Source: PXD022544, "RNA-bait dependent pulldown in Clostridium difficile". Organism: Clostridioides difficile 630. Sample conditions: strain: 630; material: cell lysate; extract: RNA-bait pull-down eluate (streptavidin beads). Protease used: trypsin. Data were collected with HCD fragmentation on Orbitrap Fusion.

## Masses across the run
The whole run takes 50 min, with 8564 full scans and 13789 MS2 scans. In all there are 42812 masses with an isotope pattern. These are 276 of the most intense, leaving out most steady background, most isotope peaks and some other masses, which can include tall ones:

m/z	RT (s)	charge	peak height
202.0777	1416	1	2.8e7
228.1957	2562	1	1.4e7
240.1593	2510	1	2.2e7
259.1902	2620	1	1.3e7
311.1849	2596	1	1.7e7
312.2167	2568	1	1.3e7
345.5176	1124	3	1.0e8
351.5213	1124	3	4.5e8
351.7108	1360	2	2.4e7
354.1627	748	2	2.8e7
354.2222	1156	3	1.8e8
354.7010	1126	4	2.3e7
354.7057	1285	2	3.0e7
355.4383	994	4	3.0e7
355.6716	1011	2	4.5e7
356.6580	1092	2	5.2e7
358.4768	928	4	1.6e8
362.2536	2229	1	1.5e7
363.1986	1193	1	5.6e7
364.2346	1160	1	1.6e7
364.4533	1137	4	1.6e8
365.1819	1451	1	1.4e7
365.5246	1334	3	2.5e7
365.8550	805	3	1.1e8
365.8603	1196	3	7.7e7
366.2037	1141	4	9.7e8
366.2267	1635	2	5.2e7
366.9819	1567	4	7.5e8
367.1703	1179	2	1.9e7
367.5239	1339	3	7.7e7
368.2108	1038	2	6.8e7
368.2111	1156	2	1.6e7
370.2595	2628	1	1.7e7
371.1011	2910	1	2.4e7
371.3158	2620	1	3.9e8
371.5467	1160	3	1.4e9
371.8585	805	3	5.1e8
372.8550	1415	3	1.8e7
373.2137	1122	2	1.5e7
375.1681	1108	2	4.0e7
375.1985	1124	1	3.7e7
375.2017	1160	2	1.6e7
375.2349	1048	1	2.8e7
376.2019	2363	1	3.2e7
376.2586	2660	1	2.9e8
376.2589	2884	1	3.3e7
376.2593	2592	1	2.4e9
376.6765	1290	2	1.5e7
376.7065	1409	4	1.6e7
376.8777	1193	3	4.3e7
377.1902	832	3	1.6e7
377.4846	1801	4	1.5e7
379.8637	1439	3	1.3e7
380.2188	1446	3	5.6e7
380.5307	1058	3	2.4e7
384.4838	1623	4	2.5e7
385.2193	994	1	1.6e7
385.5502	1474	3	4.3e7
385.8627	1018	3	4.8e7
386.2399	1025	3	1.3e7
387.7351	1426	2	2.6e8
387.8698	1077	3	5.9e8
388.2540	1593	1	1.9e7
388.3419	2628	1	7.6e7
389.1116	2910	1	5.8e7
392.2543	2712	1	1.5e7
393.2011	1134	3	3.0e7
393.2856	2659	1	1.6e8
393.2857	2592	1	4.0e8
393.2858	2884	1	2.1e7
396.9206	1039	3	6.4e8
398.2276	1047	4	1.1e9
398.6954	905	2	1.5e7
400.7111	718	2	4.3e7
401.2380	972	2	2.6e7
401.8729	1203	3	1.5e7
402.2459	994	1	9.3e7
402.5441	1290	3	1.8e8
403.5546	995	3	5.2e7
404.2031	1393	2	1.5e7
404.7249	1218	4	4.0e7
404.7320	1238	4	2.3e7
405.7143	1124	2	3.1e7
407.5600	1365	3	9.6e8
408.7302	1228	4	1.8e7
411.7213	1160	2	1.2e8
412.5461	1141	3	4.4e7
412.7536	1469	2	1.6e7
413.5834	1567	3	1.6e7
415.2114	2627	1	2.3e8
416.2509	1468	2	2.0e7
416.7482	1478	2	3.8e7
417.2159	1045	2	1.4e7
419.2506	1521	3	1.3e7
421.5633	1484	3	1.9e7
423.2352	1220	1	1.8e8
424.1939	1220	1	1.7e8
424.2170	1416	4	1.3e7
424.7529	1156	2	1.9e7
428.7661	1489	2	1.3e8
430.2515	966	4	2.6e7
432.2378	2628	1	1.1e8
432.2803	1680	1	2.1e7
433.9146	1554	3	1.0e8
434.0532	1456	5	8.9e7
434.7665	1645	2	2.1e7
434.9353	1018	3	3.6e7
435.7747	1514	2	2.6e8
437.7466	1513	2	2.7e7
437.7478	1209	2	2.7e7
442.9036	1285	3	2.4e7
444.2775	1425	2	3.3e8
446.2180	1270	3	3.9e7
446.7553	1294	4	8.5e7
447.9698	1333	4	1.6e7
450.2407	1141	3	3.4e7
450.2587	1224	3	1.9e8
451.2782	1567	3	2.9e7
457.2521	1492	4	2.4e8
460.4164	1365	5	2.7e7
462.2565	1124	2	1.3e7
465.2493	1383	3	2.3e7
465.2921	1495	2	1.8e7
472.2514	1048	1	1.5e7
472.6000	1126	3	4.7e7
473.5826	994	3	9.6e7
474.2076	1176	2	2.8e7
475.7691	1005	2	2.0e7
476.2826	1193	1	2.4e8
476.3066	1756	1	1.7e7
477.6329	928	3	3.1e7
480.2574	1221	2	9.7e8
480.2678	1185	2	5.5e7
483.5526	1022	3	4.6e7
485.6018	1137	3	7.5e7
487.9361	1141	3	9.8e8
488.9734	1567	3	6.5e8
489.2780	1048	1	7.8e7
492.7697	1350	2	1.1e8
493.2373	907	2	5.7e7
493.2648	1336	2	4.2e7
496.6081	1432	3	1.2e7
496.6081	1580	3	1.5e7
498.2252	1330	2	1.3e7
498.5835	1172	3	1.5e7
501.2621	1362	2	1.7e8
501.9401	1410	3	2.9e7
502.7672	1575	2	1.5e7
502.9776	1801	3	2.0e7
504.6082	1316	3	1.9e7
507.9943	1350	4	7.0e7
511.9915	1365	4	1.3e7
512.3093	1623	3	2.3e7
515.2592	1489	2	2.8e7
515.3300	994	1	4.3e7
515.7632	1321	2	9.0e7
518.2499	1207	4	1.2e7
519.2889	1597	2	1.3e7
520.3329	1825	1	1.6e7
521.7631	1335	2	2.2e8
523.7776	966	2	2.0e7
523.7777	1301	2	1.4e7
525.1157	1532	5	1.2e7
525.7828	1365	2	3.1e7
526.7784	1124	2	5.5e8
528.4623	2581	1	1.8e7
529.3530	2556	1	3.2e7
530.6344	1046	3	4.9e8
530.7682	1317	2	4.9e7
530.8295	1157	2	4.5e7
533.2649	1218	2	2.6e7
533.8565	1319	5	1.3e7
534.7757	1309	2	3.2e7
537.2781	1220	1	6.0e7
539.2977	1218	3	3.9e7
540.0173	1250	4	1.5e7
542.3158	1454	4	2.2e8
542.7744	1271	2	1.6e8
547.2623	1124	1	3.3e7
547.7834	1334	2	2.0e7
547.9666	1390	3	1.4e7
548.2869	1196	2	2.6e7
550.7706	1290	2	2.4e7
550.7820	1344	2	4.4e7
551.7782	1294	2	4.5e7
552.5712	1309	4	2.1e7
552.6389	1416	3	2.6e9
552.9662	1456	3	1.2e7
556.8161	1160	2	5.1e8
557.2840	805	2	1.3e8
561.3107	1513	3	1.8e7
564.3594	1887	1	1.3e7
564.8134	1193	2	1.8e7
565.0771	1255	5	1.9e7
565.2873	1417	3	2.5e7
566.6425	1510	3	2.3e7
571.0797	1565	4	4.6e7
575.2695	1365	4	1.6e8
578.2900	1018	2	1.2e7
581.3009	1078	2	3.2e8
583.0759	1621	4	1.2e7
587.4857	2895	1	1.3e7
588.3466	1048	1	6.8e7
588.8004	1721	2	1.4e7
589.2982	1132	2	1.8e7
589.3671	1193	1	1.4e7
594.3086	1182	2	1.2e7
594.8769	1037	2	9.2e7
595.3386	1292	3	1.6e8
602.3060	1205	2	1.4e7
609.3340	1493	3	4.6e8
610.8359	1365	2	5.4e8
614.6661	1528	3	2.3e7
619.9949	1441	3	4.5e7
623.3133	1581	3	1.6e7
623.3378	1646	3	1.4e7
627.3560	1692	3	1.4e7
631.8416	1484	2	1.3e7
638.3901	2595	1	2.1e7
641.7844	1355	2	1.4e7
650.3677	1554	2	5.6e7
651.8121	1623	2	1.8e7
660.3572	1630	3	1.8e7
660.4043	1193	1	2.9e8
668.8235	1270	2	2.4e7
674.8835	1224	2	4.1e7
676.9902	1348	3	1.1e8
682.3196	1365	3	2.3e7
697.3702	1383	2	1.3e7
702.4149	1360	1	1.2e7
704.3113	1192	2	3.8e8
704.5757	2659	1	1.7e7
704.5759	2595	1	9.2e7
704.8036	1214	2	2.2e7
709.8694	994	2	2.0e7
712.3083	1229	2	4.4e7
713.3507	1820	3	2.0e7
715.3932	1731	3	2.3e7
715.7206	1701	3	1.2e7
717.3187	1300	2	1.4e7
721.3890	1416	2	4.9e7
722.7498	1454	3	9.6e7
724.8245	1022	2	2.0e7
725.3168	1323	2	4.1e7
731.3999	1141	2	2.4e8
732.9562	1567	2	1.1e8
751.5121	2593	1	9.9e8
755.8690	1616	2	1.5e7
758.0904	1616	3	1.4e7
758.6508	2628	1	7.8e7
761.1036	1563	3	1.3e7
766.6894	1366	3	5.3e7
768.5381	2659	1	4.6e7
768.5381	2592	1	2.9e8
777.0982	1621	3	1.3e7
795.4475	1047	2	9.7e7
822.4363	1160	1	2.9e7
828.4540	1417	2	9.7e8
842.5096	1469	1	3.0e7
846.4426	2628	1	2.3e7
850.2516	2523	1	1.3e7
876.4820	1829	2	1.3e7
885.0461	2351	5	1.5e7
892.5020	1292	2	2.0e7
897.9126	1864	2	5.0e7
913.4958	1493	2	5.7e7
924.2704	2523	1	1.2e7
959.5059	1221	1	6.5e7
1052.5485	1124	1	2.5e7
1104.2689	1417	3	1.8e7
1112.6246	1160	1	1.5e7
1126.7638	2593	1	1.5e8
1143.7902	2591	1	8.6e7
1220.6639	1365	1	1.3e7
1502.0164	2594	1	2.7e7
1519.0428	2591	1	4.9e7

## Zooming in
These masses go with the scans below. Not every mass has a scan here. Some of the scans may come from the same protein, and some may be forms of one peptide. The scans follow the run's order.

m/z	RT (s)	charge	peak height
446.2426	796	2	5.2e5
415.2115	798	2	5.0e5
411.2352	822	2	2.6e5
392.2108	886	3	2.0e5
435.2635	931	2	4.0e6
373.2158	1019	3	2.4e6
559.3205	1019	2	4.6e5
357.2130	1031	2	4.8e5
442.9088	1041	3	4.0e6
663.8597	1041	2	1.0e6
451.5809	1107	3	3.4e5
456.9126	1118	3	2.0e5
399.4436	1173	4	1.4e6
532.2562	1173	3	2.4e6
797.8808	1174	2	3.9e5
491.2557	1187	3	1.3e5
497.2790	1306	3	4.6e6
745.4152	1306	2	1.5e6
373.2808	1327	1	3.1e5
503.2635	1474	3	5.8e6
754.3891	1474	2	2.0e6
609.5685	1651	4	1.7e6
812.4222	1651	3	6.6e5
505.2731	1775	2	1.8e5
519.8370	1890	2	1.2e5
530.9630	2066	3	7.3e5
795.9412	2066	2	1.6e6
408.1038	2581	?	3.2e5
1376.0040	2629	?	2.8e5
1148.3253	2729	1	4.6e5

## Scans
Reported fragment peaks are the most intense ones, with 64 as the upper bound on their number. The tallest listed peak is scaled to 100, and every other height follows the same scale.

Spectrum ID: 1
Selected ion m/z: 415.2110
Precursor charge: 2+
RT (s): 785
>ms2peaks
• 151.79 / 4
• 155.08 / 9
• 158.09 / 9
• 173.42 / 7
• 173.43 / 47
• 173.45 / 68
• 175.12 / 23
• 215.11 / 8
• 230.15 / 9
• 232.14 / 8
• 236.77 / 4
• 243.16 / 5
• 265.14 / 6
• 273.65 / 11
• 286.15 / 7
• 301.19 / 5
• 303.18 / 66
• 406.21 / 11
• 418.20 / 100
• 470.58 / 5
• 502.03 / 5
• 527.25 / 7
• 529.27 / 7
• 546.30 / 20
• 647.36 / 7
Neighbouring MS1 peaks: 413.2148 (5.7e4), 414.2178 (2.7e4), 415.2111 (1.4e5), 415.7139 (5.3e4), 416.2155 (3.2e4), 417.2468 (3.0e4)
Fragment annotation: 175.12 y(1) +R, 232.14 y(2) +G, 303.18 y(3) +A, 418.20 y(4) +D, 546.30 y(5) +K, 273.65 y(5)++, 527.25 b(5), 158.09 y(1)-NH3, 215.11 y(2)-NH3, 286.15 y(3)-NH3, 529.27 y(5)-NH3, 265.14 y(5)-NH3++, 155.08 a(2), 406.21 p-H2O++, 230.15 internal TK, 301.19 internal ATK
Peptide matches:
- [Gln->pyro-Glu]-QATKDAGR (confidence 99%)

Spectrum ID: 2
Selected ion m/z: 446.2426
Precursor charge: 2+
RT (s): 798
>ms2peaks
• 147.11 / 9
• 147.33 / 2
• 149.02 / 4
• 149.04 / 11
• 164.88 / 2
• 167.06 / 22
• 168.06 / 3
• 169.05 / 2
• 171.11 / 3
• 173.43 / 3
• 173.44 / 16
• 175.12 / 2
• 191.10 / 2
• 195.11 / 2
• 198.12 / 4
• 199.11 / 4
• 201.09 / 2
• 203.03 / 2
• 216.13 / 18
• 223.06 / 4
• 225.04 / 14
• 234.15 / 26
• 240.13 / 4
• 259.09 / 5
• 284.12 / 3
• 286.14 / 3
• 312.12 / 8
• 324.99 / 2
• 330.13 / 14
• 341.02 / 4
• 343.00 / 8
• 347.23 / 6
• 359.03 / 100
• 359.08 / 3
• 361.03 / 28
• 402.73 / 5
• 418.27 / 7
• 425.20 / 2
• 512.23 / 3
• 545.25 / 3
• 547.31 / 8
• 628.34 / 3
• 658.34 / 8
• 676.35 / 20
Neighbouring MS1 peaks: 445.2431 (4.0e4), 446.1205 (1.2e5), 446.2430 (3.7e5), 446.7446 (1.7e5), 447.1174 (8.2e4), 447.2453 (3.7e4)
Fragment annotation: 147.11 y(1) +K, 234.15 y(2) +S, 347.23 y(3) +I, 418.27 y(4) +A, 547.31 y(5) +E, 676.35 y(6) +E, 402.73 y(7)++ +K, 216.13 b(2) +SK, 545.25 b(5) +EEA, 658.34 b(6) +I, 198.12 b(2)-H2O, 199.11 b(2)-NH3, 312.12 internal EEA-H2O, 330.13 internal EEA
Peptide matches:
- SKEEAISK (confidence 99%)

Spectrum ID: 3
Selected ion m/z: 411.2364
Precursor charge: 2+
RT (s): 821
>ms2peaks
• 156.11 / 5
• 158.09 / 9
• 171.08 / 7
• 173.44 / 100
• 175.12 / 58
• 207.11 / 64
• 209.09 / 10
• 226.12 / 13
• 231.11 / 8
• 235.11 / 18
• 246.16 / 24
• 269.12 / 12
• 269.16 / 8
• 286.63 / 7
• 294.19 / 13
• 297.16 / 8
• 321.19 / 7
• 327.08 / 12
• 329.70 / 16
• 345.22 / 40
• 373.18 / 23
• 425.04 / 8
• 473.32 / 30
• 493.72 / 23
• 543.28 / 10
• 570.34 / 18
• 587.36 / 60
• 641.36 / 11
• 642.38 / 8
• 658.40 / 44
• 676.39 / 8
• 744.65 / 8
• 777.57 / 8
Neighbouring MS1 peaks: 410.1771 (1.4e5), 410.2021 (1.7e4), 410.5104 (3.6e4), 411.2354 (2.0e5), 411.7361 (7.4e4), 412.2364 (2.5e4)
Fragment annotation: 175.12 y(1) +R, 246.16 y(2) +A, 345.22 y(3) +V, 473.32 y(4) +K, 587.36 y(5) +N, 294.19 y(5)++, 658.40 y(6) +A, 329.70 y(6)++, 235.11 b(2) +YA, 158.09 y(1)-NH3, 570.34 y(5)-NH3, 321.19 y(6)-NH3++, 207.11 a(2)
Peptide matches:
- YANKVAR (confidence 99%)

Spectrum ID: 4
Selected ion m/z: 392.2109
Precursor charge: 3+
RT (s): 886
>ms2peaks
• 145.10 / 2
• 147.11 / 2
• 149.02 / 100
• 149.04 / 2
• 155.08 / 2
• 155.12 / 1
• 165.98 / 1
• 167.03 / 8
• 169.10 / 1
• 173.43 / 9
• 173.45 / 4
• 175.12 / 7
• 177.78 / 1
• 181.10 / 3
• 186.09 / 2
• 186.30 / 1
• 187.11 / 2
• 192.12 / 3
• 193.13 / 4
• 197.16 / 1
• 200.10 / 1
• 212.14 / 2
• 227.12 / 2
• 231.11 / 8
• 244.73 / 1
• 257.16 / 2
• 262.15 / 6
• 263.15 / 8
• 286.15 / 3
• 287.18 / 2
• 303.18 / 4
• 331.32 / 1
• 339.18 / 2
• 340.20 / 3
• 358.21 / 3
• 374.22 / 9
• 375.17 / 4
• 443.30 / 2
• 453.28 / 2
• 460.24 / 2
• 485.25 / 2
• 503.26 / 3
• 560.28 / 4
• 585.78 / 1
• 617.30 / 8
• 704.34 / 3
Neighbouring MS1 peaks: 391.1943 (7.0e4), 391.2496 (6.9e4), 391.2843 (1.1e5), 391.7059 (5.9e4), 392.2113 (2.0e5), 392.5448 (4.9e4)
Fragment annotation: 175.12 y(1) +R, 303.18 y(2) +Q, 503.26 y(4) +EA, 560.28 y(5) +G, 617.30 y(6) +G, 704.34 y(7) +S, 257.16 b(3) +KAG, 358.21 b(4) +T, 286.15 y(2)-NH3, 485.25 y(4)-H2O, 340.20 b(4)-H2O, 453.28 b(5)-H2O
Peptide matches:
- KAGTLSGGEAQR (confidence 99%)

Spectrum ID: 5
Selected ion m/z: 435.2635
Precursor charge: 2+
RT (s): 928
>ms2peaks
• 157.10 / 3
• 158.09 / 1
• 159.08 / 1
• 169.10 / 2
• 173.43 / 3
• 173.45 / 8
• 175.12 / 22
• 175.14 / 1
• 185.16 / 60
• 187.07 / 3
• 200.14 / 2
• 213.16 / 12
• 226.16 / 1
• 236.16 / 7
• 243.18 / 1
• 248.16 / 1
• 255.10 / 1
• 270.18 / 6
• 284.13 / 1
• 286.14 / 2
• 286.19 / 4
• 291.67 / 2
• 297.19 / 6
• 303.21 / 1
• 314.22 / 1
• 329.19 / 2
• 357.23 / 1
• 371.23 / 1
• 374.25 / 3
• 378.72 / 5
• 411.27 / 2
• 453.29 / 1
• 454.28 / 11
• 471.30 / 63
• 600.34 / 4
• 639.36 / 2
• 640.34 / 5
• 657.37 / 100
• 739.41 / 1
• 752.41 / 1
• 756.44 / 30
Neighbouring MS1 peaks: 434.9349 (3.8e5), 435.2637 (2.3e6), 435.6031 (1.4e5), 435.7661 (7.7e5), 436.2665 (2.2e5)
Fragment annotation: 175.12 y(1) +R, 303.21 y(2) +K, 374.25 y(3) +A, 471.30 y(4) +P, 236.16 y(4)++, 600.34 y(5) +E, 657.37 y(6) +G, 329.19 y(6)++, 756.44 y(7) +V, 378.72 y(7)++, 213.16 b(2) +IV, 270.18 b(3) +G, 158.09 y(1)-NH3, 286.19 y(2)-NH3, 357.23 y(3)-NH3, 453.29 y(4)-H2O, 454.28 y(4)-NH3, 291.67 y(5)-H2O++, 639.36 y(6)-H2O, 640.34 y(6)-NH3, 739.41 y(7)-NH3, 185.16 a(2), 157.10 internal VG, 159.08 internal GE-CO, 169.10 internal PA, 187.07 internal GE, 200.14 internal AK, 284.13 internal GEP, 297.19 internal PAK
Peptide matches:
- IVGEPAKR (confidence 99%)

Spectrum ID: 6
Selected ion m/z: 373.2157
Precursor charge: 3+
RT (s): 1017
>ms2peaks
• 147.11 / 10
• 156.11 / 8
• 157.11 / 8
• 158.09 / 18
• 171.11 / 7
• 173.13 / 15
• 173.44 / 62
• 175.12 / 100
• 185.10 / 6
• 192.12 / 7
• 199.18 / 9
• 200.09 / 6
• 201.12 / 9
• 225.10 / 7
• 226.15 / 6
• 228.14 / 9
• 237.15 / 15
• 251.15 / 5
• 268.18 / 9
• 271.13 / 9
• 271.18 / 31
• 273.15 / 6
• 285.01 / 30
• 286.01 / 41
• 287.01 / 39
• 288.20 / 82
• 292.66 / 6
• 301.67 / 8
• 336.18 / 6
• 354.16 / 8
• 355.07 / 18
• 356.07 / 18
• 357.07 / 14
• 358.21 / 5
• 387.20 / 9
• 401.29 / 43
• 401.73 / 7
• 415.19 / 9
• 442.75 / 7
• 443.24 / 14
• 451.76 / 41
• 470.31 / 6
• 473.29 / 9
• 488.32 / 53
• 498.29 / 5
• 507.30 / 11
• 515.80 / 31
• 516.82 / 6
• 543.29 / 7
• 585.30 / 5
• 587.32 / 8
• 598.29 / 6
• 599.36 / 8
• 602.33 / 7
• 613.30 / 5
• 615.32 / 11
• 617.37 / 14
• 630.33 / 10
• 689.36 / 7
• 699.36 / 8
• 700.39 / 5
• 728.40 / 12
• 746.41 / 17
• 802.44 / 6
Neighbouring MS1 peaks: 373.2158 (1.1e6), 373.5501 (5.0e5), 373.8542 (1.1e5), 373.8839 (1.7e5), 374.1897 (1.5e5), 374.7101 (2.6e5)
Fragment annotation: 175.12 y(1) +R, 288.20 y(2) +I, 401.29 y(3) +L, 488.32 y(4) +S, 617.37 y(5) +E, 746.41 y(6) +E, 451.76 y(7)++ +R, 515.80 y(8)++ +K, 630.33 b(5), 157.11 y(1)-H2O, 158.09 y(1)-NH3, 271.18 y(2)-NH3, 470.31 y(4)-H2O, 599.36 y(5)-H2O, 728.40 y(6)-H2O, 442.75 y(7)-H2O++, 443.24 y(7)-NH3++, 507.30 y(8)-NH3++, 613.30 b(5)-NH3, 173.13 internal SL-CO, 201.12 internal SL, 415.19 internal REE
Peptide matches:
- SKREESLIR (confidence 99%)

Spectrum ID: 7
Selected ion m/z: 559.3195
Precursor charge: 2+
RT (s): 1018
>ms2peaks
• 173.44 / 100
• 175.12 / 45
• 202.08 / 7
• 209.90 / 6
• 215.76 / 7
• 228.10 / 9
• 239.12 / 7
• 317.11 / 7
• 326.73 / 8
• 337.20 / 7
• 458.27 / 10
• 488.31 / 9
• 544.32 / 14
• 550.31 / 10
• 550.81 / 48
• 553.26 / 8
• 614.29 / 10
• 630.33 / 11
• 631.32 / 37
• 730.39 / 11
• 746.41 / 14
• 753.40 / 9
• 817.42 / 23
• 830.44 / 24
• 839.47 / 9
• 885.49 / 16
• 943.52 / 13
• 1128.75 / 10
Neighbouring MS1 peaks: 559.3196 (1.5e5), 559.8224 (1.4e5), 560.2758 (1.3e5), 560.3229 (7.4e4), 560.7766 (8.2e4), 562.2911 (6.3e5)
Same neutral mass as scan 6, in a different charge state and at about the same time. Recurring here: that scan's b(5), y(1), y(4) and y(6).
Fragment annotation: 175.12 y(1) +R, 488.31 y(4) +SLI, 746.41 y(6) +EE, 630.33 b(5), 830.44 b(7) +SL, 943.52 b(8) +I, 885.49 y(7)-NH3, 550.31 p-H2O++, 550.81 p-NH3++
Peptide matches:
- SKREESLIR (confidence 95%)

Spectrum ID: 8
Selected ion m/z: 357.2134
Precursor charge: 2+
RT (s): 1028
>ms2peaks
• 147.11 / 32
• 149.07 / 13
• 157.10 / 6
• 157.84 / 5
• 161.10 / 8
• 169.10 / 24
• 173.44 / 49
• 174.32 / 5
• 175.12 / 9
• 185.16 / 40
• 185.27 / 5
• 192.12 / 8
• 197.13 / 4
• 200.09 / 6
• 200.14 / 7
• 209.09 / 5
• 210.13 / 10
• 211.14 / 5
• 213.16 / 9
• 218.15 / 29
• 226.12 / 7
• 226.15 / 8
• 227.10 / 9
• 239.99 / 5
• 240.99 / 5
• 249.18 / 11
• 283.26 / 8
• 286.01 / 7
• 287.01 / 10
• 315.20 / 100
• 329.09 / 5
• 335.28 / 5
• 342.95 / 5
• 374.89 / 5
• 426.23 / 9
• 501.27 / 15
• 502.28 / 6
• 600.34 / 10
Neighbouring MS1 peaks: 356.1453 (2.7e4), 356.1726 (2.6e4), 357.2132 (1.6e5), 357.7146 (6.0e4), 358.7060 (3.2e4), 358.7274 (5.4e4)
Compared with scan 5, the neutral mass is about 156.10 Da lighter. Recurring here: scan 5's b(2). Shifted by that mass: scan 5's y(2) to 147.11 (y(1) here), y(3) to 218.15 (y(2) here), y(4) to 315.20 (y(3) here), y(6) to 501.27 (y(5) here), y(7) to 600.34 (y(6) here).
Fragment annotation: 147.11 y(1) +K, 218.15 y(2) +A, 315.20 y(3) +P, 501.27 y(5) +GE, 600.34 y(6) +V, 213.16 b(2) +IV, 200.14 y(2)-H2O, 426.23 y(4)-H2O, 185.16 a(2), 157.10 internal VG, 169.10 internal PA, 209.09 internal EP-H2O, 227.10 internal EP
Peptide matches:
- IVGEPAK (confidence 95%)

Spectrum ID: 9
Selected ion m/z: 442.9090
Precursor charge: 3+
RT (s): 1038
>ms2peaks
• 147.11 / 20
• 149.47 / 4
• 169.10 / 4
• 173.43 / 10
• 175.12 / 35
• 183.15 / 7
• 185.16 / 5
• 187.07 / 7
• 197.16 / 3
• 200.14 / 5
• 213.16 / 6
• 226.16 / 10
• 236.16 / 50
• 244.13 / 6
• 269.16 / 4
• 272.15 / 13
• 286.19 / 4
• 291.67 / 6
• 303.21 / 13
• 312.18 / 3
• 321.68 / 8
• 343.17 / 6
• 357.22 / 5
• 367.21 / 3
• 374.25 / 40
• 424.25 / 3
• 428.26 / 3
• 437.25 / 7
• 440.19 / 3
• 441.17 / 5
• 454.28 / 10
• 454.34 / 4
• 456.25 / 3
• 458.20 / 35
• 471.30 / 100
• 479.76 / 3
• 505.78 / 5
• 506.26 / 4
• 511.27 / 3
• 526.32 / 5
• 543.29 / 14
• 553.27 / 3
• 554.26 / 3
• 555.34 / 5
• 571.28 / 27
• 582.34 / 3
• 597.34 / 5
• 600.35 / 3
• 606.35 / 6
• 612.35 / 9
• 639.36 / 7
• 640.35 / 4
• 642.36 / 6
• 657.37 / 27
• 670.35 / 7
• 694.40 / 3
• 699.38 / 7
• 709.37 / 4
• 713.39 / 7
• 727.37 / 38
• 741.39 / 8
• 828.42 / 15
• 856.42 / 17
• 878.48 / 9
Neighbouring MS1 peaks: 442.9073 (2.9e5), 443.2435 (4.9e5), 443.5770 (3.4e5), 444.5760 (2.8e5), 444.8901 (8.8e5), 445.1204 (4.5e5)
Against scan 5, the neutral mass is about 457.19 Da heavier. Shared peaks include that scan's y(1), y(2), y(3), y(4), y(4)++, y(5) and y(6). Shifted by that mass: scan 5's b(2) to 670.35 (b(6) here), b(3) to 727.37 (b(7) here).
Fragment annotation: 175.12 y(1) +R, 303.21 y(2) +K, 374.25 y(3) +A, 471.30 y(4) +P, 236.16 y(4)++, 600.35 y(5) +E, 657.37 y(6) +G, 606.35 y(11)++, 458.20 b(4), 571.28 b(5) +I, 670.35 b(6) +V, 727.37 b(7) +G, 856.42 b(8) +E, 286.19 y(2)-NH3, 357.22 y(3)-NH3, 454.28 y(4)-NH3, 582.34 y(5)-H2O, 291.67 y(5)-H2O++, 639.36 y(6)-H2O, 597.34 y(11)-H2O++, 440.19 b(4)-H2O, 441.17 b(4)-NH3, 553.27 b(5)-H2O, 554.26 b(5)-NH3, 709.37 b(7)-H2O, 543.29 a(5), 642.36 a(6), 699.38 a(7), 828.42 a(8), 169.10 internal PA, 185.16 internal IV-CO, 187.07 internal GE, 200.14 internal AK, 213.16 internal IV, 343.17 internal GER, 456.25 internal GERI
Peptide matches:
- DGERIVGEPAKR (confidence 99%)

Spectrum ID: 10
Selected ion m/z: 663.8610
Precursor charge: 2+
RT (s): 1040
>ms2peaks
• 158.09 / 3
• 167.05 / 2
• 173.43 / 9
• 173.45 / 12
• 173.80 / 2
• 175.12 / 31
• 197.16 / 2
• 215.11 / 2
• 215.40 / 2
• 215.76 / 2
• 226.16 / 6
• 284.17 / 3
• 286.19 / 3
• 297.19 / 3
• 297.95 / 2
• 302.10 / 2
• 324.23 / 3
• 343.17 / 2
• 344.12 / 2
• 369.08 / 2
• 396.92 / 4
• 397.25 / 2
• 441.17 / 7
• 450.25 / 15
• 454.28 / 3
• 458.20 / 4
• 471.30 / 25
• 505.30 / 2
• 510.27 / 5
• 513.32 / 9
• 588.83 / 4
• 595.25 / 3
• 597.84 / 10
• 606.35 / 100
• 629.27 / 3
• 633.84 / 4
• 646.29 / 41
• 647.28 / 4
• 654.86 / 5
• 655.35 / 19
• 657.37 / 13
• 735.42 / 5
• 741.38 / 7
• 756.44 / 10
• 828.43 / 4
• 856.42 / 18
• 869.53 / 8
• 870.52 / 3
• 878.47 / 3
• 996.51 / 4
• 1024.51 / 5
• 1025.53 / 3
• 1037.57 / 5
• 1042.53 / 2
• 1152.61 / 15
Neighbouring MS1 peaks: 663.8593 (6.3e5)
The same neutral mass as scan 9, at another charge and at about the same time. The peaks in common include that scan's b(4), b(8), y(1), y(4), y(6) and y(11)++.
Fragment annotation: 175.12 y(1) +R, 471.30 y(4) +PAK, 657.37 y(6) +GE, 756.44 y(7) +V, 869.53 y(8) +I, 513.32 y(9)++ +R, 606.35 y(11)++ +GE, 302.10 b(3) +DGE, 458.20 b(4) +R, 856.42 b(8), 1024.51 b(10) +PA, 1152.61 b(11) +K, 158.09 y(1)-NH3, 286.19 y(2)-NH3, 454.28 y(4)-NH3, 597.84 y(11)-NH3++, 441.17 b(4)-NH3, 996.51 a(10), 654.86 p-H2O++, 655.35 p-NH3++, 297.19 internal PAK, 343.17 internal GER
Peptide matches:
- DGERIVGEPAKR (confidence 99%)

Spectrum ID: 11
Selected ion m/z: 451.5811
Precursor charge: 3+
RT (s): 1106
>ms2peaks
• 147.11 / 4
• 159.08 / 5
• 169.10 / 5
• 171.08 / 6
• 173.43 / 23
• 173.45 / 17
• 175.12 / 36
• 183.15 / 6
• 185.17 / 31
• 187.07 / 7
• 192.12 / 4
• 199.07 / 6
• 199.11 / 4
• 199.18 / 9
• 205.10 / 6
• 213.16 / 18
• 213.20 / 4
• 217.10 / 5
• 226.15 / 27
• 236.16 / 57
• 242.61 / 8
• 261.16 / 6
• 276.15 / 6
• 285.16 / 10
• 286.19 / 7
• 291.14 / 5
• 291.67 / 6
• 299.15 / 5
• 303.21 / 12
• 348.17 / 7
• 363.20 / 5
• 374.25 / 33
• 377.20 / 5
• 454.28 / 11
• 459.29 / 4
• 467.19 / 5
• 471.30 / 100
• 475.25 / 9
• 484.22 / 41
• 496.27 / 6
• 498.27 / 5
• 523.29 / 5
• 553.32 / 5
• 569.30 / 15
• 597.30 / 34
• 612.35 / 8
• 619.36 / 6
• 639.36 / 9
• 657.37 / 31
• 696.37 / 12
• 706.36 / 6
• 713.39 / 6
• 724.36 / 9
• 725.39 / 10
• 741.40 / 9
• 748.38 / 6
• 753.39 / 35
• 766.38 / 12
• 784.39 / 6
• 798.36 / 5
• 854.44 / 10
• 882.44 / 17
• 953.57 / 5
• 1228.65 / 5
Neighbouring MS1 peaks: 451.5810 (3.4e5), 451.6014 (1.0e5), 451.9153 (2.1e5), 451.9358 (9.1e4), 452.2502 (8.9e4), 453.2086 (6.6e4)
Compared with scan 10, the neutral mass is about 26.01 Da heavier. The peaks in common include scan 10's y(1), y(4) and y(6). Moved by the same mass: that scan's b(4) to 484.22, b(8) to 882.44.
Fragment annotation: 175.12 y(1) +R, 303.21 y(2) +K, 374.25 y(3) +A, 471.30 y(4) +P, 236.16 y(4)++, 657.37 y(6) +GE, 199.07 b(2) +[Delta:H(2)C(2)]-DG, 484.22 b(4) +ER, 242.61 b(4)++, 597.30 b(5) +I, 696.37 b(6) +V, 753.39 b(7) +G, 377.20 b(7)++, 882.44 b(8) +E, 286.19 y(2)-NH3, 454.28 y(4)-NH3, 291.67 y(5)-H2O++, 639.36 y(6)-H2O, 467.19 b(4)-NH3, 171.08 a(2), 569.30 a(5), 854.44 a(8), 159.08 internal GE-CO, 169.10 internal PA, 185.17 internal IV-CO, 187.07 internal GE, 213.16 internal IV
Peptide matches:
- [Delta:H(2)C(2)]-DGERIVGEPAKR (confidence 70%)
- something unlisted (confidence 30%)

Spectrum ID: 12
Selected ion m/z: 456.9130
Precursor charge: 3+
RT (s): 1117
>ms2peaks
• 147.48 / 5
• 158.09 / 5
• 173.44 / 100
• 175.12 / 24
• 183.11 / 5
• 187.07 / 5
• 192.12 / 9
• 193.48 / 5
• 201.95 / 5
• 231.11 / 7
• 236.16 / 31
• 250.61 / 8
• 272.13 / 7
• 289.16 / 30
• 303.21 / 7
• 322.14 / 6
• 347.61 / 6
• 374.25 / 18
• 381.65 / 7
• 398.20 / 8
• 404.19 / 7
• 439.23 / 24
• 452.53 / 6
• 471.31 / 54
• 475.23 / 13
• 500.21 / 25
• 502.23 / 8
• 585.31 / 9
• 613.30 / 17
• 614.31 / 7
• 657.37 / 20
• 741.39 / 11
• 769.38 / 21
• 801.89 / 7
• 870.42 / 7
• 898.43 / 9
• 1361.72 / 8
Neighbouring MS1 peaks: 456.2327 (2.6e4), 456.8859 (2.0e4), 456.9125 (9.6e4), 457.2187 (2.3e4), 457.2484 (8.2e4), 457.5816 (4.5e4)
Against scan 10, the neutral mass is about 42.01 Da heavier. Shared peaks include that scan's y(1), y(4) and y(6). Shifted by that mass: scan 10's b(4) to 500.21, b(8) to 898.43.
Fragment annotation: 175.12 y(1) +R, 303.21 y(2) +K, 374.25 y(3) +A, 471.31 y(4) +P, 236.16 y(4)++, 657.37 y(6) +GE, 500.21 b(4), 250.61 b(4)++, 613.30 b(5) +I, 769.38 b(7) +VG, 898.43 b(8) +E, 158.09 y(1)-NH3, 187.07 a(2)
Peptide matches:
- [Acetyl]-DGERIVGEPAKR (confidence 85%)
- something unlisted (confidence 15%)

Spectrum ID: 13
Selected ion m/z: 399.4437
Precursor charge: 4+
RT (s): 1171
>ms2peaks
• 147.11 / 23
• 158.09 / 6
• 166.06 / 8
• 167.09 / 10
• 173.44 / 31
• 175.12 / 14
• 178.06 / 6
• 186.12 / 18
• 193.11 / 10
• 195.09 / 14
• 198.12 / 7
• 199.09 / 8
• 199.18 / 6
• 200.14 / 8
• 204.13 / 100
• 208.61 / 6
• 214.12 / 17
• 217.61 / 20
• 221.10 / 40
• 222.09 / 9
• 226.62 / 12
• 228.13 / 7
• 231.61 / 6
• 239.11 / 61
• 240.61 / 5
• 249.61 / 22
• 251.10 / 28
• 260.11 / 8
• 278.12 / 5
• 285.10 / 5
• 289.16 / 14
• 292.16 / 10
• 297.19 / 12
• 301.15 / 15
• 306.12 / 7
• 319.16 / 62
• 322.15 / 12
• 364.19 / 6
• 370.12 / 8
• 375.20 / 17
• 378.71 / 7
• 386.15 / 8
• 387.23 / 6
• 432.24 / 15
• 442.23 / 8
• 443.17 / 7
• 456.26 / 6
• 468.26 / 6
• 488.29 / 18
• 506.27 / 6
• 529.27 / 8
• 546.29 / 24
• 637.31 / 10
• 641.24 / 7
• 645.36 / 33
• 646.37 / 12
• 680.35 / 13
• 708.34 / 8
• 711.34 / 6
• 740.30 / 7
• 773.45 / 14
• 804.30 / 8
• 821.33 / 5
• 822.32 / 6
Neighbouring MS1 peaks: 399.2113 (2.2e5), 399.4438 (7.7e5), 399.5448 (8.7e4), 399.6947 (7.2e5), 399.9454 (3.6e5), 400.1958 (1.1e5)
Fragment annotation: 147.11 y(1) +K, 204.13 y(2) +G, 319.16 y(3) +D, 432.24 y(4) +I, 546.29 y(5) +N, 645.36 y(6) +V, 773.45 y(7) +K, 387.23 y(7)++, 239.11 b(2) +TH, 386.15 b(3) +M[Oxidation], 443.17 b(4) +G, 222.09 b(4)++, 186.12 y(2)-H2O, 301.15 y(3)-H2O, 529.27 y(5)-NH3, 378.71 y(7)-NH3++, 221.10 b(2)-H2O, 322.15 b(3)-CH4SO, 641.24 b(6)-H2O, 804.30 b(7)-H2O, 200.14 internal NI-CO, 214.12 internal VN, 228.13 internal NI, 285.10 internal HM[Oxidation], 292.16 internal YK, 442.23 internal VNID
Peptide matches:
- THM[Oxidation]GTDYKVNIDGK (confidence 99%)

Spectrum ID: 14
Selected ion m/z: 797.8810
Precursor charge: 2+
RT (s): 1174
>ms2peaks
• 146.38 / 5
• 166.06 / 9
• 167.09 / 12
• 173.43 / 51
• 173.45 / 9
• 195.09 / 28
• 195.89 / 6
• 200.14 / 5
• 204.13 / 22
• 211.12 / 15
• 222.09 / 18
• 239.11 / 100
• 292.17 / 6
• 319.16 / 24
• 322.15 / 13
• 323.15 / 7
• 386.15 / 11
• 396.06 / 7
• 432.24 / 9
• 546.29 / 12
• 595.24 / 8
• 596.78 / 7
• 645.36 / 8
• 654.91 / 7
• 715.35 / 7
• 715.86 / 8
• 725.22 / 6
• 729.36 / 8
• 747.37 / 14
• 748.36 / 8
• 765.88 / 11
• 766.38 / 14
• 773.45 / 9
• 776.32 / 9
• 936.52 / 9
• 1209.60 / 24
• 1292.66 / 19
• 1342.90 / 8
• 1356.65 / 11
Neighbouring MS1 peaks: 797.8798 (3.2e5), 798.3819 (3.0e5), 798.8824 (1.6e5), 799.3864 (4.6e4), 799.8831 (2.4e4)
Same neutral mass as scan 13, at another charge and at about the same time. Shared peaks include that scan's b(2), b(3), y(2), y(3), y(4), y(5), y(6) and y(7).
Fragment annotation: 204.13 y(2) +GK, 319.16 y(3) +D, 432.24 y(4) +I, 546.29 y(5) +N, 645.36 y(6) +V, 773.45 y(7) +K, 936.52 y(8) +Y, 1209.60 y(11) +GTD, 1356.65 y(12) +M[Oxidation], 239.11 b(2) +TH, 386.15 b(3) +M[Oxidation], 1292.66 y(12)-CH4SO, 322.15 b(3)-CH4SO, 211.12 a(2), 765.88 p-CH4SO++, 292.17 internal YK
Peptide matches:
- THM[Oxidation]GTDYKVNIDGK (confidence 99%)

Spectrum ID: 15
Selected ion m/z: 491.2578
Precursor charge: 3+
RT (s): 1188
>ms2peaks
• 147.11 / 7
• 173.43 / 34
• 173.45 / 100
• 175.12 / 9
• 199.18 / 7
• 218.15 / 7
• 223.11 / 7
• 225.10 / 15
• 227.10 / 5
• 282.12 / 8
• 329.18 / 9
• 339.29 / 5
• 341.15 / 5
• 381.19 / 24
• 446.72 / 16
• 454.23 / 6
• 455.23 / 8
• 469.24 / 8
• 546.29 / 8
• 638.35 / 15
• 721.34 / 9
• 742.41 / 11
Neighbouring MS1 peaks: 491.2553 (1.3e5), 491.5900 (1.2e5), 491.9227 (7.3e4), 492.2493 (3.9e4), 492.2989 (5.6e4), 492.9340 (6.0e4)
Fragment annotation: 147.11 y(1) +K, 218.15 y(2) +A, 638.35 y(5) +YKE, 546.29 y(9)++, 225.10 b(2) +SH, 282.12 b(3) +G, 381.19 b(4) +V, 329.18 y(3)-H2O, 341.15 internal PEN
Peptide matches:
- SHGVPENIYKEAK (confidence 99%)

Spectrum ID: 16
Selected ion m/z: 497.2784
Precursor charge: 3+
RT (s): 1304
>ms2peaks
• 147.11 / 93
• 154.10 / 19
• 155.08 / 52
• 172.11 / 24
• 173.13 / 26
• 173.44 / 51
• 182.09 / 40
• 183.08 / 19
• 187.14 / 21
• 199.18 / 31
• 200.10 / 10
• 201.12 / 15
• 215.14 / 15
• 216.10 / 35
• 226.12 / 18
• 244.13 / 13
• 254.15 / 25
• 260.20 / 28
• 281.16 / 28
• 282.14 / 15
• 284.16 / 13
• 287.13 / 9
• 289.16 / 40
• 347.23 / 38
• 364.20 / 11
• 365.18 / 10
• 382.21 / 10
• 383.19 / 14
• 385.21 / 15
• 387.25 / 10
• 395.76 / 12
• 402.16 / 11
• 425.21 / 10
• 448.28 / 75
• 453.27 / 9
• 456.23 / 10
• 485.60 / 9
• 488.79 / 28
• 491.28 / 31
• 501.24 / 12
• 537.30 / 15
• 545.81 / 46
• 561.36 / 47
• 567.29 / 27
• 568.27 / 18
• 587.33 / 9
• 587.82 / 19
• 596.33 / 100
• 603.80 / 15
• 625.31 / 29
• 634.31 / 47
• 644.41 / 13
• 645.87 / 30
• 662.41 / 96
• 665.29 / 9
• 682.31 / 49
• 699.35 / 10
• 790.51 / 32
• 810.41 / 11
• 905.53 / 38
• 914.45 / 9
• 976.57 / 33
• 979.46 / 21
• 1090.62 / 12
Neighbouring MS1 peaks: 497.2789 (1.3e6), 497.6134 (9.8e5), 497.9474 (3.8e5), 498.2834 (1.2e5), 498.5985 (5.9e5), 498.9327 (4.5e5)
Fragment annotation: 147.11 y(1) +K, 260.20 y(2) +I, 347.23 y(3) +S, 448.28 y(4) +T, 561.36 y(5) +I, 662.41 y(6) +T, 790.51 y(7) +K, 395.76 y(7)++, 905.53 y(8) +D, 453.27 y(8)++, 976.57 y(9) +A, 488.79 y(9)++, 1090.62 y(10) +N, 545.81 y(10)++, 596.33 y(11)++ +T, 645.87 y(12)++ +V, 200.10 b(2) +QA, 644.41 y(6)-H2O, 387.25 y(7)-NH3++, 537.30 y(10)-NH3++, 587.33 y(11)-H2O++, 587.82 y(11)-NH3++, 182.09 b(2)-H2O, 183.08 b(2)-NH3, 281.16 b(3)-H2O, 282.14 b(3)-NH3, 382.21 b(4)-H2O, 383.19 b(4)-NH3, 567.29 b(6)-H2O, 568.27 b(6)-NH3, 682.31 b(7)-H2O, 810.41 b(8)-H2O, 456.23 b(9)-H2O++, 172.11 a(2), 491.28 p-H2O+++, 173.13 internal VT-CO, 187.14 internal TI-CO, 201.12 internal VT, 215.14 internal TI, 216.10 internal TN, 244.13 internal DK, 287.13 internal TNA, 402.16 internal TNAD
Peptide matches:
- QAVTNADKTITSIK (confidence 99%)

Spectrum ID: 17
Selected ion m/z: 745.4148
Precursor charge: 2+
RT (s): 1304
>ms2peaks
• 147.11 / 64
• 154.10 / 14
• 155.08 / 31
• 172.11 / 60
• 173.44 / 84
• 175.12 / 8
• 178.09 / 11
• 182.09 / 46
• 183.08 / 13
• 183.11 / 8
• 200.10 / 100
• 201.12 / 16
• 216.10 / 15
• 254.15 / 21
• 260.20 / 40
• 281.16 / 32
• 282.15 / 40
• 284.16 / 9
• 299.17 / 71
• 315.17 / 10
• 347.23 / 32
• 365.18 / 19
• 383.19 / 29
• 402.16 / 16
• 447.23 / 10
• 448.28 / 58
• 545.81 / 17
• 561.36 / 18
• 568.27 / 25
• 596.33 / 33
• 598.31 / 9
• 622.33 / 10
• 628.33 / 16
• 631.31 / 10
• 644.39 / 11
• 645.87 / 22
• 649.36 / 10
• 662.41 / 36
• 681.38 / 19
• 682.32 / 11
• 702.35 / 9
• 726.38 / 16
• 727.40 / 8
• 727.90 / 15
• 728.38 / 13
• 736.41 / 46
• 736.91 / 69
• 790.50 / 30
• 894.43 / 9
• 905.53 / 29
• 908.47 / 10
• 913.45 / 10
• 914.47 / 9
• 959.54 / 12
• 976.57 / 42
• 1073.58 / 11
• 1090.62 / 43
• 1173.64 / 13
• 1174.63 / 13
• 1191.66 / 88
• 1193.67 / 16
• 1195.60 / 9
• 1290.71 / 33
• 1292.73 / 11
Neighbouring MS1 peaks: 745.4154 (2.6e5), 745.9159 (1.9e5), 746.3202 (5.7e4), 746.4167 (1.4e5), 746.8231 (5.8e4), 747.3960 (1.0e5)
The same neutral mass as scan 16, in a different charge state and at about the same time. The peaks in common include that scan's y(6), y(7), y(8), y(9), y(10), y(10)++, y(11)++ and y(12)++.
Fragment annotation: 147.11 y(1) +K, 260.20 y(2) +I, 347.23 y(3) +S, 448.28 y(4) +T, 561.36 y(5) +I, 662.41 y(6) +T, 790.50 y(7) +K, 905.53 y(8) +D, 976.57 y(9) +A, 1090.62 y(10) +N, 545.81 y(10)++, 1191.66 y(11) +T, 596.33 y(11)++, 645.87 y(12)++ +V, 681.38 y(13)++ +A, 200.10 b(2) +QA, 299.17 b(3) +V, 644.39 y(6)-H2O, 959.54 y(9)-NH3, 1073.58 y(10)-NH3, 1173.64 y(11)-H2O, 1174.63 y(11)-NH3, 182.09 b(2)-H2O, 183.08 b(2)-NH3, 281.16 b(3)-H2O, 282.15 b(3)-NH3, 383.19 b(4)-NH3, 568.27 b(6)-NH3, 682.32 b(7)-H2O, 172.11 a(2), 736.41 p-H2O++, 736.91 p-NH3++, 183.11 internal VT-H2O, 201.12 internal VT, 216.10 internal TN, 315.17 internal VTN, 402.16 internal TNAD
Peptide matches:
- QAVTNADKTITSIK (confidence 99%)

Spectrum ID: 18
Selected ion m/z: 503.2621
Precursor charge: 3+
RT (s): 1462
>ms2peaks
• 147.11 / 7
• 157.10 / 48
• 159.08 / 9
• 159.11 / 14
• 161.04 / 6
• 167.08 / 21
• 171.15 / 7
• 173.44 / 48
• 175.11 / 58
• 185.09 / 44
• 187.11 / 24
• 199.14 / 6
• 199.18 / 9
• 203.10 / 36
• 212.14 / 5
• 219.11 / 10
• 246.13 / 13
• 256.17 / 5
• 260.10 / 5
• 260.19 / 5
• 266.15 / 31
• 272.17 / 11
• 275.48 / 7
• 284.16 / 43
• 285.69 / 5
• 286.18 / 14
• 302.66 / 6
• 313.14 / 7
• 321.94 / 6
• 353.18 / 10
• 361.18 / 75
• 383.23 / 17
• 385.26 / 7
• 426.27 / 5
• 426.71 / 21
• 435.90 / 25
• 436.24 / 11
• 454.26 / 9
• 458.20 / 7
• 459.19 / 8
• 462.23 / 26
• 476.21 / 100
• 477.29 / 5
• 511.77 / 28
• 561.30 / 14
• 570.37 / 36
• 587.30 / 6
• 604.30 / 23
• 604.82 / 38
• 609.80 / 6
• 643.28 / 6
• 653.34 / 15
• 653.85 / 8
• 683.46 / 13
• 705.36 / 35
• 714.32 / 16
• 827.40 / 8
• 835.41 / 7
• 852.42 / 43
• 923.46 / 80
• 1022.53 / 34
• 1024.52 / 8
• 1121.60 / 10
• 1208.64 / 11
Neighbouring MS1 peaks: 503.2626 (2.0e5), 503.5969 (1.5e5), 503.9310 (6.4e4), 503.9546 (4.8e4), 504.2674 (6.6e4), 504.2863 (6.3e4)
Fragment annotation: 361.18 y(3) +GER, 476.21 y(4) +D, 302.66 y(5)++ +K, 705.36 y(6) +T, 353.18 y(6)++, 852.42 y(7) +F, 426.71 y(7)++, 923.46 y(8) +A, 462.23 y(8)++, 1022.53 y(9) +V, 511.77 y(9)++, 1121.60 y(10) +V, 561.30 y(10)++, 1208.64 y(11) +S, 604.82 y(11)++, 653.34 y(12)++ +P, 435.90 y(12)+++, 203.10 b(2) +TT, 458.20 y(4)-H2O, 459.19 y(4)-NH3, 185.09 b(2)-H2O, 175.11 a(2), 159.11 internal SV-CO, 171.15 internal VV-CO, 187.11 internal SV, 199.14 internal VV, 219.11 internal AF, 266.15 internal PSV-H2O, 284.16 internal PSV, 286.18 internal SVV, 383.23 internal PSVV, 454.26 internal PSVVA
Peptide matches:
- TTPSVVAFTKDGER (confidence 99%)

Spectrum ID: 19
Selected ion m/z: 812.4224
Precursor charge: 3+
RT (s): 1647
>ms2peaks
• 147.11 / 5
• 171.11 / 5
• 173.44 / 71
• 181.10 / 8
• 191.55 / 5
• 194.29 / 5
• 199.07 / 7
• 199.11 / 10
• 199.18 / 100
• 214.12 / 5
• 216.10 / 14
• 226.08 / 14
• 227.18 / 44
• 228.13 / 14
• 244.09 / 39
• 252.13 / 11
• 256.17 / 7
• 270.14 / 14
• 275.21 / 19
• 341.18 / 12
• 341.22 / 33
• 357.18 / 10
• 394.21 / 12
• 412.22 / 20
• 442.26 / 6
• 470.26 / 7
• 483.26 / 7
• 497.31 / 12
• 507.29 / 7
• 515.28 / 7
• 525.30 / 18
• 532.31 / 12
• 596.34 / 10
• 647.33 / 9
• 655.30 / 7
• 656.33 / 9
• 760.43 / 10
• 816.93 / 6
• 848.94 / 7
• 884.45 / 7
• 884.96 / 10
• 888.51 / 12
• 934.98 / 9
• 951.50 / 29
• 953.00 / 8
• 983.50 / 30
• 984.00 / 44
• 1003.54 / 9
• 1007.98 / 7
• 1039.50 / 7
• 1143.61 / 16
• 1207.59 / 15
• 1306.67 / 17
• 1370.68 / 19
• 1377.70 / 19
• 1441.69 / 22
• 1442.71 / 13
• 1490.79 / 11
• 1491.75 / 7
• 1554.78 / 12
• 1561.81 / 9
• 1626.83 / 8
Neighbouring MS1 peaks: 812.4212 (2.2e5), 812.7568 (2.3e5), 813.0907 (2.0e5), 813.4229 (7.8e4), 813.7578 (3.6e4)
Fragment annotation: 147.11 y(1) +K, 275.21 y(2) +K, 532.31 y(4) +QE, 647.33 y(5) +D, 760.43 y(6) +L, 888.51 y(7) +K, 1003.54 y(8) +D, 1207.59 y(10) +GM[Oxidation], 1370.68 y(11) +Y, 1441.69 y(12) +A, 1554.78 y(13) +L, 848.94 y(15)++ +AA, 884.45 y(16)++ +A, 934.98 y(17)++ +T, 983.50 y(18)++ +P, 227.18 b(2) +II, 341.22 b(3) +N, 470.26 b(4) +E, 515.28 y(4)-NH3, 1143.61 y(10)-CH4SO, 1306.67 y(11)-CH4SO, 1377.70 y(12)-CH4SO, 1490.79 y(13)-CH4SO, 951.50 y(18)-CH4SO++, 1039.50 y(19)-NH3++, 1007.98 b(19)-NH3++, 199.18 a(2), 442.26 a(4), 171.11 internal PT-CO, 181.10 internal PT-H2O, 199.11 internal PT, 214.12 internal AAA, 216.10 internal NE-CO, 226.08 internal NE-H2O, 228.13 internal IN, 244.09 internal NE, 252.13 internal PTA-H2O, 256.17 internal AAL, 270.14 internal PTA, 341.18 internal PTAA, 357.18 internal INE, 412.22 internal PTAAA, 525.30 internal PTAAAL, 884.96 y(16)++ 13C, 984.00 y(18)++ 13C
Peptide matches:
- IINEPTAAALAYGM[Oxidation]DKLDQEKK (confidence 99%)

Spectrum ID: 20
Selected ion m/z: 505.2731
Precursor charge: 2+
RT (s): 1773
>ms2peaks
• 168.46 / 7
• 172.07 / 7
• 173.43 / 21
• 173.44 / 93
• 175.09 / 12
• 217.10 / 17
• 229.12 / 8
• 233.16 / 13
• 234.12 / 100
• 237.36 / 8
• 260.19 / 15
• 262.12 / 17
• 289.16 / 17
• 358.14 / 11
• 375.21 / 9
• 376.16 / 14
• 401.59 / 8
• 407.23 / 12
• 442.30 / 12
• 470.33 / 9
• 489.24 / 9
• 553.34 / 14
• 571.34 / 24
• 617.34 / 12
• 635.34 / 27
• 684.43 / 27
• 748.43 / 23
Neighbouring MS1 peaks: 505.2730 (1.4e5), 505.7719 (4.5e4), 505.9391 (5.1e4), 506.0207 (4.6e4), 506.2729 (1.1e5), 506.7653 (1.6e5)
Fragment annotation: 260.19 y(2) +LK, 407.23 y(3) +M[Oxidation], 635.34 y(5) +EV, 748.43 y(6) +I, 262.12 b(2) +NF, 375.21 b(3) +I, 442.30 y(4)-CH4SO, 571.34 y(5)-CH4SO, 617.34 y(5)-H2O, 684.43 y(6)-CH4SO, 234.12 a(2)
Peptide matches:
- NFIEVM[Oxidation]LK (confidence 95%)

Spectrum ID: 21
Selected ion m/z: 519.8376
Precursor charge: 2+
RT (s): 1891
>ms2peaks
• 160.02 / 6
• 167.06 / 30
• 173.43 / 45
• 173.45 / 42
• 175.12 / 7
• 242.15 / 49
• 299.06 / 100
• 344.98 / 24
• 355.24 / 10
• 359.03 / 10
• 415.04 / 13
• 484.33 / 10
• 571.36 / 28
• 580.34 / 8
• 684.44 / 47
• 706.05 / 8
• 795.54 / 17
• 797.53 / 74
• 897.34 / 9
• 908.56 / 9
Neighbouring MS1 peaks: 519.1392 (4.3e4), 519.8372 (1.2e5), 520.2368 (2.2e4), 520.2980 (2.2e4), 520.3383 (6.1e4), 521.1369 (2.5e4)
Fragment annotation: 175.12 y(1) +R, 484.33 y(4) +PIV, 571.36 y(5) +S, 684.44 y(6) +L, 797.53 y(7) +I, 242.15 b(2) +LQ, 355.24 b(3) +I, 908.56 y(8)-NH3
Peptide matches:
- LQILSPIVR (confidence 99%)

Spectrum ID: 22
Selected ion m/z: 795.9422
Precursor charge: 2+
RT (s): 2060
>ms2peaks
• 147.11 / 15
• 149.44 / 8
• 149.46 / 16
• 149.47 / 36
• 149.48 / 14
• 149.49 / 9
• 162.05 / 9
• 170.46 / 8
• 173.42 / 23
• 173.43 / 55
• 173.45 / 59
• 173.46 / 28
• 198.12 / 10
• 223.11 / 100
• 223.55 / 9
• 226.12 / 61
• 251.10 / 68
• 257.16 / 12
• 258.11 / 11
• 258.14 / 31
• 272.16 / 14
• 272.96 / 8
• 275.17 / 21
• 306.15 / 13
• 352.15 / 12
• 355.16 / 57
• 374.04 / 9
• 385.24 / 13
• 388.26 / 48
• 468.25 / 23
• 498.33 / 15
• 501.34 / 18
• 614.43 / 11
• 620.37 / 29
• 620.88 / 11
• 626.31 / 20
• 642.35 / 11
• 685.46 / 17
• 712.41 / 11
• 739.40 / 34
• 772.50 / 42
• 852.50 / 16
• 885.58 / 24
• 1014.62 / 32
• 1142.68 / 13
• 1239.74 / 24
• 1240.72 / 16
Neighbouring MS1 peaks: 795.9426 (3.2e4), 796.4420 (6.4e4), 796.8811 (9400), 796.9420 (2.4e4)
Fragment annotation: 147.11 y(1) +K, 275.17 y(2) +Q, 388.26 y(3) +L, 501.34 y(4) +I, 614.43 y(5) +I, 685.46 y(6) +A, 772.50 y(7) +S, 885.58 y(8) +I, 1014.62 y(9) +E, 1142.68 y(10) +Q, 1239.74 y(11) +P, 620.37 y(11)++, 251.10 b(2) +SY, 352.15 b(3) +T, 257.16 y(2)-H2O, 258.14 y(2)-NH3, 223.11 a(2), 198.12 internal PQ-CO, 226.12 internal PQ, 258.11 internal QE, 272.16 internal ISA, 355.16 internal PQE, 385.24 internal ISAI, 468.25 internal PQEI, 626.31 internal PQEISA
Peptide matches:
- SYTPQEISAIILQK (confidence 99%)

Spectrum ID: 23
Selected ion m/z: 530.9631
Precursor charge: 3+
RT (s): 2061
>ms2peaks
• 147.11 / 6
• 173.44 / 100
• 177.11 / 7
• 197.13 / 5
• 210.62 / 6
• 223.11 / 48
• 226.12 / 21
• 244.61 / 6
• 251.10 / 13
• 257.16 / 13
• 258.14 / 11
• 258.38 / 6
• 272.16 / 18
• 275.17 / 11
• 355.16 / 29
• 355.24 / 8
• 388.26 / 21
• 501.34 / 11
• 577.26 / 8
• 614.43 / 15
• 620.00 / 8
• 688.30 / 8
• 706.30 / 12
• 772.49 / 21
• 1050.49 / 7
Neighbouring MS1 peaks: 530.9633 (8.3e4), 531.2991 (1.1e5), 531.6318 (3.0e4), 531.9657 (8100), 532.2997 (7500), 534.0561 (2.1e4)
Same neutral mass as scan 22, in a different charge state and at about the same time. The peaks in common include scan 22's b(2), y(1), y(2), y(3), y(4), y(5) and y(7).
Fragment annotation: 147.11 y(1) +K, 275.17 y(2) +Q, 388.26 y(3) +L, 501.34 y(4) +I, 614.43 y(5) +I, 772.49 y(7) +SA, 251.10 b(2) +SY, 577.26 b(5) +TPQ, 706.30 b(6) +E, 257.16 y(2)-H2O, 258.14 y(2)-NH3, 223.11 a(2), 226.12 internal PQ, 272.16 internal ISA, 355.16 internal PQE, 355.24 internal ILQ
Peptide matches:
- SYTPQEISAIILQK (confidence 99%)

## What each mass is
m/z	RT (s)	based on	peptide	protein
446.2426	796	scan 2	SKEEAISK	jag
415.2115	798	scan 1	[Gln->pyro-Glu]-QATKDAGR	dnaK
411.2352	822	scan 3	YANKVAR	jag
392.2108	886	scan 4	KAGTLSGGEAQR	uvrA
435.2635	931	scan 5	IVGEPAKR	dnaK
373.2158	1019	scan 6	SKREESLIR	jag
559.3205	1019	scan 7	SKREESLIR	jag
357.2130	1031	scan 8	IVGEPAK	dnaK
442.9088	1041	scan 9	DGERIVGEPAKR	dnaK
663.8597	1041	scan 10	DGERIVGEPAKR	dnaK
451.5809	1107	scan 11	[Delta:H(2)C(2)]-DGERIVGEPAKR (uncertain)	dnaK, if the peptide is right
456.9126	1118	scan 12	[Acetyl]-DGERIVGEPAKR	dnaK
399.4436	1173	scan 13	THM[Oxidation]GTDYKVNIDGK	dnaK
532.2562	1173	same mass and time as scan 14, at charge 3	THM[Oxidation]GTDYKVNIDGK	dnaK
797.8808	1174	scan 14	THM[Oxidation]GTDYKVNIDGK	dnaK
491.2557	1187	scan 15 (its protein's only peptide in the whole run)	SHGVPENIYKEAK	ispH (rests on one peptide)
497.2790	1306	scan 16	QAVTNADKTITSIK	dnaK
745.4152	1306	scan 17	QAVTNADKTITSIK	dnaK
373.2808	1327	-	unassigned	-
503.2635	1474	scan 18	TTPSVVAFTKDGER	dnaK
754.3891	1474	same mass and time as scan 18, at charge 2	TTPSVVAFTKDGER	dnaK
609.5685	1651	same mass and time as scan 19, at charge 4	IINEPTAAALAYGM[Oxidation]DKLDQEKK	dnaK
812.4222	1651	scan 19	IINEPTAAALAYGM[Oxidation]DKLDQEKK	dnaK
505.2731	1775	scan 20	NFIEVM[Oxidation]LK	jag
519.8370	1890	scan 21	LQILSPIVR	uvrA
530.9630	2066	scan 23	SYTPQEISAIILQK	dnaK
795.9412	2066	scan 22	SYTPQEISAIILQK	dnaK
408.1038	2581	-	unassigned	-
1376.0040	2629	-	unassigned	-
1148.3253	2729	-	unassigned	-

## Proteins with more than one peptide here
- Scans 1, 5, 8, 9, 10, 12, 13, 14, 16, 17, 18, 19, 22 and 23: 9 peptides of Chaperone protein DnaK (dnaK, Q182E8). These scans cover residues 35-98, 128-135 and 144-165 of its 615 residues. Scan 11 may belong here too.
- Scans 2, 3, 6, 7 and 20: 4 peptides of RNA-binding protein KhpB (jag, Q181S9). These scans cover residues 12-19, 68-75 and 143-158 of its 209 residues.
- Scans 4 and 21: 2 peptides of UvrABC system protein A (uvrA, Q180Q9). These scans cover residues 149-157 and 485-496 of its 941 residues.